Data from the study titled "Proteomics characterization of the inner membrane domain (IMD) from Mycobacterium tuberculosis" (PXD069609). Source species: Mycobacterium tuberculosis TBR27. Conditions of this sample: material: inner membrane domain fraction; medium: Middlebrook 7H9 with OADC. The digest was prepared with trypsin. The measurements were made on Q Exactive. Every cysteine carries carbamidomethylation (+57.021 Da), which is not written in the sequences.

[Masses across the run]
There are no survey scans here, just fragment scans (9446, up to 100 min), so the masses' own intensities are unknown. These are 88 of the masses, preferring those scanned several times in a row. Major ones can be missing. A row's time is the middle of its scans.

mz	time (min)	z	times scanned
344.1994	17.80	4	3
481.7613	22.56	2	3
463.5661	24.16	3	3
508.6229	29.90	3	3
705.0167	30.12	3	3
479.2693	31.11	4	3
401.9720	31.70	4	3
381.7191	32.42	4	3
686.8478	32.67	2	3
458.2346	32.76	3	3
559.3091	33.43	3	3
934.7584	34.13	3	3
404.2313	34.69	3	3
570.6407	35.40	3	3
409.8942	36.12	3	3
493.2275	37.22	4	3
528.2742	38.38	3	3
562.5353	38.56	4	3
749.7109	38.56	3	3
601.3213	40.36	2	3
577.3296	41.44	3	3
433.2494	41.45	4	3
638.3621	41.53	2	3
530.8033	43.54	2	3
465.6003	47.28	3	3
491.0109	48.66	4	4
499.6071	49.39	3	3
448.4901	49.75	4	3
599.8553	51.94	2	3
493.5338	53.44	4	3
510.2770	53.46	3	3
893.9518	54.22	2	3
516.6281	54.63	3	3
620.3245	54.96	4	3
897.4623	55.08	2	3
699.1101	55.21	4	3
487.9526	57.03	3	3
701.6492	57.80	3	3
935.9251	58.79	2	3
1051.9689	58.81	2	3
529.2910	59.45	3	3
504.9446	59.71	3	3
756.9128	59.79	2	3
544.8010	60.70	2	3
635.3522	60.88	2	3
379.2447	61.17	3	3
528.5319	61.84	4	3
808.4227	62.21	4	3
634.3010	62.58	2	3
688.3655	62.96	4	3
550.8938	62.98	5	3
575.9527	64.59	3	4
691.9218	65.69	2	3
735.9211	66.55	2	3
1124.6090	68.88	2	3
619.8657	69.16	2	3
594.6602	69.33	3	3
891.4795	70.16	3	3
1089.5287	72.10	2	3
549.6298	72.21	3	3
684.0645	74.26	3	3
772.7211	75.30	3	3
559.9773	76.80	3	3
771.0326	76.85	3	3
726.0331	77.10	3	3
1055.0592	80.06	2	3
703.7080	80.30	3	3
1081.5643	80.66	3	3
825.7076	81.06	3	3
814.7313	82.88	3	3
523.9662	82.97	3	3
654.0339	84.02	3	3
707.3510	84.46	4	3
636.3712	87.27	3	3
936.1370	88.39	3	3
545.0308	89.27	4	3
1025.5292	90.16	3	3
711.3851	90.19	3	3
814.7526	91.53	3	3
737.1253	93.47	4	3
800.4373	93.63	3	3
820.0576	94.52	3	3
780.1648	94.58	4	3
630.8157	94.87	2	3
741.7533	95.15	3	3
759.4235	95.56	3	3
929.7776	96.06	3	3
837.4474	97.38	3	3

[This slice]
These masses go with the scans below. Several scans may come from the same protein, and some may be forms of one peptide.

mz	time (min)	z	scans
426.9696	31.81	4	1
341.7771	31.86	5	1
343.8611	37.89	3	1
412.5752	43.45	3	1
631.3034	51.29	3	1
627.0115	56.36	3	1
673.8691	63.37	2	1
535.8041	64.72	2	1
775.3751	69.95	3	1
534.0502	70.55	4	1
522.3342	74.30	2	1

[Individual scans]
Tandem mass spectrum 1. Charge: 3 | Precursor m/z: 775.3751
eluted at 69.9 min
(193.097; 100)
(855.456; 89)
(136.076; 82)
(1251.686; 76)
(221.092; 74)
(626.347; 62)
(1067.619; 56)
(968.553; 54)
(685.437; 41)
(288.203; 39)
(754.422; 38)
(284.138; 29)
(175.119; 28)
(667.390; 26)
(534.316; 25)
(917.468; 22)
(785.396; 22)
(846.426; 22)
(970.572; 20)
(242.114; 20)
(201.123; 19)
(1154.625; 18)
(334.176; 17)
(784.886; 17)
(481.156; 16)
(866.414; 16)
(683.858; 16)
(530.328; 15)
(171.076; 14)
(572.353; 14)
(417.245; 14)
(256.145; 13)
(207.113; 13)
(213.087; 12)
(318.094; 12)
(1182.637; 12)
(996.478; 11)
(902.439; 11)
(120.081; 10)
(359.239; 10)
Ions assigned:
| m/z | ion |
|---|---|
| 175.119 | y1 |
| 288.203 | y2 |
| 417.245 | y3 |
| 530.328 | y4 |
| 667.390 | y5 |
| 754.422 | y6 |
| 968.553 | y8 |
| 1154.625 | y9 |
| 1251.686 | y10 |
| 626.347 | y10 2+ |
| 683.858 | y11 2+ |
| 784.886 | y13 2+ |
| 866.414 | y14 2+ |
| 221.092 | b2 |
| 334.176 | b3 |
| 193.097 | a2 |
| 201.123 | internal-LS |
| 213.087 | internal-DP |
| 256.145 | internal-PW-CO |
| 284.138 | internal-PW |
| 318.094 | internal-SDD |
| 481.156 | internal-YSDD |
| 136.076 | imm. Y |
| 785.396 | y13 2+ isotope |
Candidate sequences:
#1 GYLSTAYSDDPWLTSHLELR 0.99
Source protein: Menaquinone reductase (menJ, P9WNY9)
Probably mixed in: DQDKDGVGSAGIDPDGILNVALR (3+), giving y3 359.239, y5 572.353, y6 685.437, y9 970.572, y10 1067.619, y11 1182.637

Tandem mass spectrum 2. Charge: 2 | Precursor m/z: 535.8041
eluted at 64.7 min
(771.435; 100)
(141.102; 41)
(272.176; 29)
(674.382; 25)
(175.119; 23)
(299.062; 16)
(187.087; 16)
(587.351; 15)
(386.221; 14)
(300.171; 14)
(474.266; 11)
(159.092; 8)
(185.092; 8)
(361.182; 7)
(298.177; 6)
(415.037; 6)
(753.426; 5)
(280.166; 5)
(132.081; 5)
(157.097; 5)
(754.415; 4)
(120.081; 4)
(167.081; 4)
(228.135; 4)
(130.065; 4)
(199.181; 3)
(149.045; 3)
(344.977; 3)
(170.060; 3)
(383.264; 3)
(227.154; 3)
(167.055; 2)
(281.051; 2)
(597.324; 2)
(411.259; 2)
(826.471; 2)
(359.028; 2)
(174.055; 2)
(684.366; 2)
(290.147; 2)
Ions assigned:
| m/z | ion |
|---|---|
| 175.119 | y1 |
| 290.147 | y2 |
| 361.182 | y3 |
| 474.266 | y4 |
| 587.351 | y5 |
| 674.382 | y6 |
| 771.435 | y7 |
| 386.221 | y7 2+ |
| 300.171 | b2 |
| 753.426 | y7-H2O |
| 754.415 | y7-NH3 |
| 272.176 | a2 |
| 157.097 | internal-PS-CO |
| 167.081 | internal-PS-H2O |
| 185.092 | internal-PS |
| 280.166 | internal-PSL-H2O |
| 298.177 | internal-PSL |
| 411.259 | internal-PSLL |
| 597.324 | internal-PSLLAD |
| 159.092 | imm. W |
Candidate sequences:
#1 LWPSLLADR 0.99
Source protein: Menaquinone reductase (menJ, P9WNY9)

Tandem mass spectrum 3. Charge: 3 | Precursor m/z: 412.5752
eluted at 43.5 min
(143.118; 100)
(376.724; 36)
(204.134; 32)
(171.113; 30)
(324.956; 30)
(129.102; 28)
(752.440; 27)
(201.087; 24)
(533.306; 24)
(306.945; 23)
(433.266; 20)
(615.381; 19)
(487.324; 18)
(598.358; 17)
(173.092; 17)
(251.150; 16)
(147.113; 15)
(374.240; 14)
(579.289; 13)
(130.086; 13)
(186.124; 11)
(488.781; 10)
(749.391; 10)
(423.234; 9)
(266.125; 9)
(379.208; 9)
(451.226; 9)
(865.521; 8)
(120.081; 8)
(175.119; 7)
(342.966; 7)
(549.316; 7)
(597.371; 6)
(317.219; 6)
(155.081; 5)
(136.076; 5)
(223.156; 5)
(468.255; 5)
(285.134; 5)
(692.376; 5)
Ions assigned:
| m/z | ion |
|---|---|
| 147.113 | y1 |
| 204.134 | y2 |
| 317.219 | y3 |
| 374.240 | y4 |
| 487.324 | y5 |
| 615.381 | y6 |
| 752.440 | y7 |
| 376.724 | y7 2+ |
| 865.521 | y8 |
| 433.266 | y8 2+ |
| 533.306 | y10 2+ |
| 171.113 | b2 |
| 749.391 | b7 |
| 129.102 | y1-H2O |
| 130.086 | y1-NH3 |
| 186.124 | y2-H2O |
| 598.358 | y6-NH3 |
| 488.781 | y9-H2O 2+ |
| 143.118 | a2 |
| 173.092 | internal-AE-CO |
| 201.087 | internal-AE |
| 223.156 | internal-LH-CO |
| 251.150 | internal-LH |
| 266.125 | internal-HQ |
| 379.208 | internal-LHQ |
| 451.226 | internal-AELH |
Candidate sequences:
#1 AVAELHQLGLGK 0.99
Source protein: Menaquinone reductase (menJ, P9WNY9)

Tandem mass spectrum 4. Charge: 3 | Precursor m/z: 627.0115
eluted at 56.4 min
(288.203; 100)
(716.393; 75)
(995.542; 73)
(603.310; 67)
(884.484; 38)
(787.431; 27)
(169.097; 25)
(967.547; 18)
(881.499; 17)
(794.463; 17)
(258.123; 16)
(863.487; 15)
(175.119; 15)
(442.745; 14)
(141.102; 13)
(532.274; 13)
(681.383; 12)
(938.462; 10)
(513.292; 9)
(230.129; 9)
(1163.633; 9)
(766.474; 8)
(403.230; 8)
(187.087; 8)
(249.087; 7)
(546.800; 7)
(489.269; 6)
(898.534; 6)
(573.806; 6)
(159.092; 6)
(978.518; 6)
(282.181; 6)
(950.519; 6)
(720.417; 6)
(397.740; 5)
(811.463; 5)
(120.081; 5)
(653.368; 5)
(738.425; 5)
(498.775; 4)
Ions assigned:
| m/z | ion |
|---|---|
| 175.119 | y1 |
| 288.203 | y2 |
| 403.230 | y3 |
| 532.274 | y4 |
| 603.310 | y5 |
| 716.393 | y6 |
| 787.431 | y7 |
| 884.484 | y8 |
| 442.745 | y8 2+ |
| 811.463 | y15 2+ |
| 258.123 | b2 |
| 513.292 | b4 |
| 681.383 | b6 |
| 794.463 | b7 |
| 397.740 | b7 2+ |
| 881.499 | b8 |
| 995.542 | b9 |
| 546.800 | b10 2+ |
| 1163.633 | b11 |
| 863.487 | b8-H2O |
| 978.518 | b9-NH3 |
| 489.269 | b9-H2O 2+ |
| 573.806 | b11-NH3 2+ |
| 230.129 | a2 |
| 766.474 | a7 |
| 967.547 | a9 |
| 141.102 | internal-PA-CO |
| 169.097 | internal-PA |
| 282.181 | internal-PAL |
| 159.092 | imm. W |
Candidate sequences:
#1 AWVRPALSNPAIAEDLR 0.99
Source protein: Alpha/beta fold family hydrolase (bpoA2, A0A654TPX0)

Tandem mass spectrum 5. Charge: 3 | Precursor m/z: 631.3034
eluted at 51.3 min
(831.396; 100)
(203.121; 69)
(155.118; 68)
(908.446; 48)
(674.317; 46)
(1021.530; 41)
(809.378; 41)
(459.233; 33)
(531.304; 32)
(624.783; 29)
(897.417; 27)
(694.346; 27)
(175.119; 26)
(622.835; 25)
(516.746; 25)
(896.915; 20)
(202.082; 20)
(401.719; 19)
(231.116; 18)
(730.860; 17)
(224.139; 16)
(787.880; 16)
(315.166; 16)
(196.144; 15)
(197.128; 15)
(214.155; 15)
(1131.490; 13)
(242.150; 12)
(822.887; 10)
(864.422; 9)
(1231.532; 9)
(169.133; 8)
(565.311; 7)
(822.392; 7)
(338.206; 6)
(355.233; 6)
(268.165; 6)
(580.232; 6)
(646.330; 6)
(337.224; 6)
Ions assigned:
| m/z | ion |
|---|---|
| 175.119 | y1 |
| 531.304 | y4 |
| 646.330 | y5 |
| 401.719 | y6 2+ |
| 459.233 | y7 2+ |
| 516.746 | y8 2+ |
| 624.783 | y10 2+ |
| 674.317 | y11 2+ |
| 730.860 | y12 2+ |
| 787.880 | y13 2+ |
| 831.396 | y14 2+ |
| 896.915 | y15 2+ |
| 231.116 | b2 |
| 1231.532 | y10-NH3 |
| 822.392 | y14-H2O 2+ |
| 822.887 | y14-NH3 2+ |
| 203.121 | a2 |
| 202.082 | internal-SN |
| 315.166 | internal-SNL |
| 897.417 | y15 2+ isotope |
Candidate sequences:
#1 VMSNLVTDDDRDWVAR 0.99
Source protein: Menaquinone reductase (menJ, P9WNY9)
Probably mixed in: QLIVDENLYR (2+), giving b2 242.150, b3 355.233, y4 565.311, y5 694.346, y6 809.378, y7 908.446, y8 1021.530

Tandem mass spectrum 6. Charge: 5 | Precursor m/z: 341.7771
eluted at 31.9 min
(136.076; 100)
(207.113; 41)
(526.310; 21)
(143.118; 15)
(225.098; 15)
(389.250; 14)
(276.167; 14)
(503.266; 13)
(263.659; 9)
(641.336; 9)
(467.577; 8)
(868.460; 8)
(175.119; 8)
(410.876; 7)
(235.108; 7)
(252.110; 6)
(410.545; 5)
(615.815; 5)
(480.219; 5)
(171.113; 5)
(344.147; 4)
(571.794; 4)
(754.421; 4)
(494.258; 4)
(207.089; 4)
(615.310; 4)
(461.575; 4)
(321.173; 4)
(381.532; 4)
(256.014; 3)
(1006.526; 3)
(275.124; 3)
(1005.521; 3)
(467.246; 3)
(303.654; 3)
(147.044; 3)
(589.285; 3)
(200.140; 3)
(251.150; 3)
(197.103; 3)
Ions assigned:
| m/z | ion |
|---|---|
| 175.119 | y1 |
| 276.167 | y2 |
| 389.250 | y3 |
| 526.310 | y4 |
| 263.659 | y4 2+ |
| 641.336 | y5 |
| 321.173 | y5 2+ |
| 754.421 | y6 |
| 868.460 | y7 |
| 1005.521 | y8 |
| 503.266 | y8 2+ |
| 571.794 | y9 2+ |
| 381.532 | y9 3+ |
| 615.310 | y10 2+ |
| 410.545 | y10 3+ |
| 467.246 | y12 3+ |
| 235.108 | b2 |
| 494.258 | y8-H2O 2+ |
| 207.113 | a2 |
| 143.118 | internal-GL-CO |
| 171.113 | internal-GL |
| 197.103 | internal-SH-CO |
| 207.089 | internal-SH-H2O |
| 225.098 | internal-SH |
| 251.150 | internal-HL |
| 252.110 | internal-HN |
| 275.124 | internal-HH |
| 480.219 | internal-HNID |
| 136.076 | imm. Y |
| 410.876 | y10 3+ isotope |
| 615.815 | y10 2+ isotope |
| 1006.526 | y8 isotope |
Candidate sequences:
#1 AYAGLSHHNIDHLTR 0.99
Source protein: Alpha/beta fold family hydrolase (bpoA2, A0A654TPX0)

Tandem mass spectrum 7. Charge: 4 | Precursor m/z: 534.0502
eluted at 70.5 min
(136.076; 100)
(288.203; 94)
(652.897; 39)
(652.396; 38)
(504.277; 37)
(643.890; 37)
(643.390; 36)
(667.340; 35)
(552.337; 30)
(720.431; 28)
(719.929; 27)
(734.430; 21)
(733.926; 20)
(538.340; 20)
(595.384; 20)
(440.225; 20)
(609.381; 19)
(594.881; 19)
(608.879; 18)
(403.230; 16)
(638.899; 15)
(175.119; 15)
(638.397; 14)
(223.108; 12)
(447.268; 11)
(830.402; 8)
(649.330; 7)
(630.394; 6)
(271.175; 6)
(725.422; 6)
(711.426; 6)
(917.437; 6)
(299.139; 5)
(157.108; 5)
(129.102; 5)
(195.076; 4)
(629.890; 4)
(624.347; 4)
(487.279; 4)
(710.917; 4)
Ions assigned:
| m/z | ion |
|---|---|
| 175.119 | y1 |
| 288.203 | y2 |
| 403.230 | y3 |
| 504.277 | y4 |
| 667.340 | y5 |
| 830.402 | y6 |
| 917.437 | y7 |
| 440.225 | b4 |
| 624.347 | b6 |
| 447.268 | b8 2+ |
| 552.337 | b10 2+ |
| 608.879 | b11 2+ |
| 652.396 | b12 2+ |
| 733.926 | b13 2+ |
| 157.108 | y1-H2O |
| 271.175 | y2-NH3 |
| 649.330 | y5-H2O |
| 487.279 | b9-NH3 2+ |
| 643.390 | b12-H2O 2+ |
| 136.076 | imm. Y |
| 609.381 | b11 2+ isotope |
| 643.890 | b12-H2O 2+ isotope |
| 652.897 | b12 2+ isotope |
| 734.430 | b13 2+ isotope |
Candidate sequences:
#1 RPADLALRPLISYYTDLR 0.99
Source protein: Menaquinone reductase (menJ, P9WNY9)

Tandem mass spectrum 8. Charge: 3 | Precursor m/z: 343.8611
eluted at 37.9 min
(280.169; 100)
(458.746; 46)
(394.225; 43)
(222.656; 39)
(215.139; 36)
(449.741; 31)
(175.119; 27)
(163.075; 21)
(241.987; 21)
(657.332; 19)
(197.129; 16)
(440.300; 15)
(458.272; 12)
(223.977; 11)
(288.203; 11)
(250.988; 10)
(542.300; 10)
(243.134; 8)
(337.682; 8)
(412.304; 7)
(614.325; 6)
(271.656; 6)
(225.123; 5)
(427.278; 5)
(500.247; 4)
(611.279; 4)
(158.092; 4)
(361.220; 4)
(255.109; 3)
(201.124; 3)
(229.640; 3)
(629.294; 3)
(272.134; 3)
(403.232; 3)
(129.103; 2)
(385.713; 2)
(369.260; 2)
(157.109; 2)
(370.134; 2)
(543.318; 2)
Ions assigned:
| m/z | ion |
|---|---|
| 175.119 | y1 |
| 288.203 | y2 |
| 222.656 | y3 2+ |
| 280.169 | y4 2+ |
| 337.682 | y5 2+ |
| 394.225 | y6 2+ |
| 458.746 | y7 2+ |
| 243.134 | b2 |
| 157.109 | y1-H2O |
| 158.092 | y1-NH3 |
| 427.278 | y3-NH3 |
| 542.300 | y4-NH3 |
| 271.656 | y4-NH3 2+ |
| 657.332 | y5-NH3 |
| 385.713 | y6-NH3 2+ |
| 449.741 | y7-H2O 2+ |
| 225.123 | b2-H2O |
| 215.139 | a2 |
| 272.134 | internal-DR |
| 500.247 | internal-LDDR |
Candidate sequences:
#1 LELDDRIR 0.99
Source protein: Menaquinone reductase (menJ, P9WNY9)

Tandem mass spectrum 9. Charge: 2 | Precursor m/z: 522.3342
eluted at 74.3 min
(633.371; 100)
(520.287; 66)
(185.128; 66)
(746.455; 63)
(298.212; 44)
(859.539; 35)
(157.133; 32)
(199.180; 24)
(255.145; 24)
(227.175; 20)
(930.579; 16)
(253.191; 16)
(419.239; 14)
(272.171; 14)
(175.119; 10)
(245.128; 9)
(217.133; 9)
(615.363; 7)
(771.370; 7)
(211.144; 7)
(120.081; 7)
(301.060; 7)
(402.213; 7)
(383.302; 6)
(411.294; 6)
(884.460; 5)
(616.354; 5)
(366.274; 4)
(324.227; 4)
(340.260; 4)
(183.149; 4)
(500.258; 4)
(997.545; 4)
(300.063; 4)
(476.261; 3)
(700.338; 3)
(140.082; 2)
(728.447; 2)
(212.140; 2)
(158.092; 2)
Ions assigned:
| m/z | ion |
|---|---|
| 175.119 | y1 |
| 272.171 | y2 |
| 419.239 | y3 |
| 520.287 | y4 |
| 633.371 | y5 |
| 746.455 | y6 |
| 859.539 | y7 |
| 930.579 | y8 |
| 185.128 | b2 |
| 298.212 | b3 |
| 411.294 | b4 |
| 158.092 | y1-NH3 |
| 255.145 | y2-NH3 |
| 402.213 | y3-NH3 |
| 615.363 | y5-H2O |
| 728.447 | y6-H2O |
| 157.133 | a2 |
| 383.302 | a4 |
| 199.180 | internal-LL-CO |
| 217.133 | internal-FP-CO |
| 227.175 | internal-LL |
| 245.128 | internal-FP |
| 340.260 | internal-LLL |
| 120.081 | imm. F |
Candidate sequences:
#1 LALLLTFPR 0.99
Source protein: Menaquinone reductase (menJ, P9WNY9)

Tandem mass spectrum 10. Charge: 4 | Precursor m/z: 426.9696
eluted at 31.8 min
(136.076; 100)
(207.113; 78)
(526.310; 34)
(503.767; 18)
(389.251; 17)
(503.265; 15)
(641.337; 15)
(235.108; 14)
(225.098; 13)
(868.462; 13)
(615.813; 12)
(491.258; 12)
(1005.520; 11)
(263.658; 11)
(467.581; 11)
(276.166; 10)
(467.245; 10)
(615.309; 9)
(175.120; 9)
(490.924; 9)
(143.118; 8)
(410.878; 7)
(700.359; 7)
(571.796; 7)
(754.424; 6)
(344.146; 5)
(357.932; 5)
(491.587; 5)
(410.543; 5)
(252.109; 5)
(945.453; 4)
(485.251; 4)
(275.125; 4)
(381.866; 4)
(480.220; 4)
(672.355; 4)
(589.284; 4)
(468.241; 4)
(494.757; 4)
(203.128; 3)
The same neutral mass as scan 6, at another charge and at about the same time. Shared peaks include scan 6's y6, y7, y8, y8 2+, y9 2+, y10 2+, y10 3+ and y12 3+.
Ions assigned:
| m/z | ion |
|---|---|
| 175.120 | y1 |
| 276.166 | y2 |
| 389.251 | y3 |
| 526.310 | y4 |
| 263.658 | y4 2+ |
| 641.337 | y5 |
| 754.424 | y6 |
| 868.462 | y7 |
| 1005.520 | y8 |
| 503.265 | y8 2+ |
| 571.796 | y9 2+ |
| 615.309 | y10 2+ |
| 410.543 | y10 3+ |
| 467.245 | y12 3+ |
| 490.924 | y13 3+ |
| 235.108 | b2 |
| 494.757 | y8-NH3 2+ |
| 207.113 | a2 |
| 225.098 | internal-SH |
| 252.109 | internal-HN |
| 275.125 | internal-HH |
| 480.220 | internal-HNID |
| 136.076 | imm. Y |
| 467.581 | y12 3+ isotope |
| 491.258 | y13 3+ isotope |
| 491.587 | y13 3+ 2nd isotope |
| 503.767 | y8 2+ isotope |
| 615.813 | y10 2+ isotope |
Candidate sequences:
#1 AYAGLSHHNIDHLTR 0.99
Source protein: Alpha/beta fold family hydrolase (bpoA2, A0A654TPX0)

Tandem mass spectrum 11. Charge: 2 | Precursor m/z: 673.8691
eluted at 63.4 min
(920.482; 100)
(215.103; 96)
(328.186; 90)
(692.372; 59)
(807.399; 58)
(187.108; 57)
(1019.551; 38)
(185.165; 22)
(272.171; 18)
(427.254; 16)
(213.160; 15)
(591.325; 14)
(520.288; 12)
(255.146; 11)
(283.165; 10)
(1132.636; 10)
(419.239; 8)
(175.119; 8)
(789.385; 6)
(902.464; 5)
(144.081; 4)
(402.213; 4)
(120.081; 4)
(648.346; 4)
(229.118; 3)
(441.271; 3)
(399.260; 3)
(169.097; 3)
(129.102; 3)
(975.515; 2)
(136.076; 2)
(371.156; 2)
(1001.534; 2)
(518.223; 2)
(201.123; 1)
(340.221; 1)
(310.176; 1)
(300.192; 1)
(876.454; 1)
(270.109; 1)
Ions assigned:
| m/z | ion |
|---|---|
| 175.119 | y1 |
| 272.171 | y2 |
| 419.239 | y3 |
| 520.288 | y4 |
| 591.325 | y5 |
| 692.372 | y6 |
| 807.399 | y7 |
| 920.482 | y8 |
| 1019.551 | y9 |
| 1132.636 | y10 |
| 215.103 | b2 |
| 328.186 | b3 |
| 427.254 | b4 |
| 255.146 | y2-NH3 |
| 402.213 | y3-NH3 |
| 789.385 | y7-H2O |
| 902.464 | y8-H2O |
| 1001.534 | y9-H2O |
| 310.176 | b3-H2O |
| 187.108 | a2 |
| 300.192 | a3 |
| 399.260 | a4 |
| 185.165 | internal-VL-CO |
| 201.123 | internal-ID-CO |
| 213.160 | internal-VL |
| 229.118 | internal-ID |
| 441.271 | internal-LVID |
| 120.081 | imm. F |
Candidate sequences:
#1 DVLVIDTATFPR 0.99
Source protein: Menaquinone reductase (menJ, P9WNY9)

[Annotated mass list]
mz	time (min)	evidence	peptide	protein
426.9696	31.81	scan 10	AYAGLSHHNIDHLTR	bpoA2
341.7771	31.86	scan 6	AYAGLSHHNIDHLTR	bpoA2
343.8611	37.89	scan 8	LELDDRIR	menJ
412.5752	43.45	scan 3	AVAELHQLGLGK	menJ
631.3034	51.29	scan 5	VMSNLVTDDDRDWVAR	menJ
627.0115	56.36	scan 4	AWVRPALSNPAIAEDLR	bpoA2
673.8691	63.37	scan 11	DVLVIDTATFPR	menJ
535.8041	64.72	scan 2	LWPSLLADR	menJ
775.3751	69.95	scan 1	GYLSTAYSDDPWLTSHLELR	menJ
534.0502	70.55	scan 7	RPADLALRPLISYYTDLR	menJ
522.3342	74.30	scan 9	LALLLTFPR	menJ

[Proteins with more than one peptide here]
- Scans 1, 2, 3, 5, 7, 8, 9 and 11: 8 peptides of Menaquinone reductase (menJ, P9WNY9). These scans cover residues 31-42, 54-65, 104-111, 184-203, 236-253, 325-333, 344-352 and 374-389 of its 408 residues.
- Scans 4, 6 and 10: 2 peptides of Alpha/beta fold family hydrolase (bpoA2, A0A654TPX0). These scans cover residues 163-194 of its 276 residues.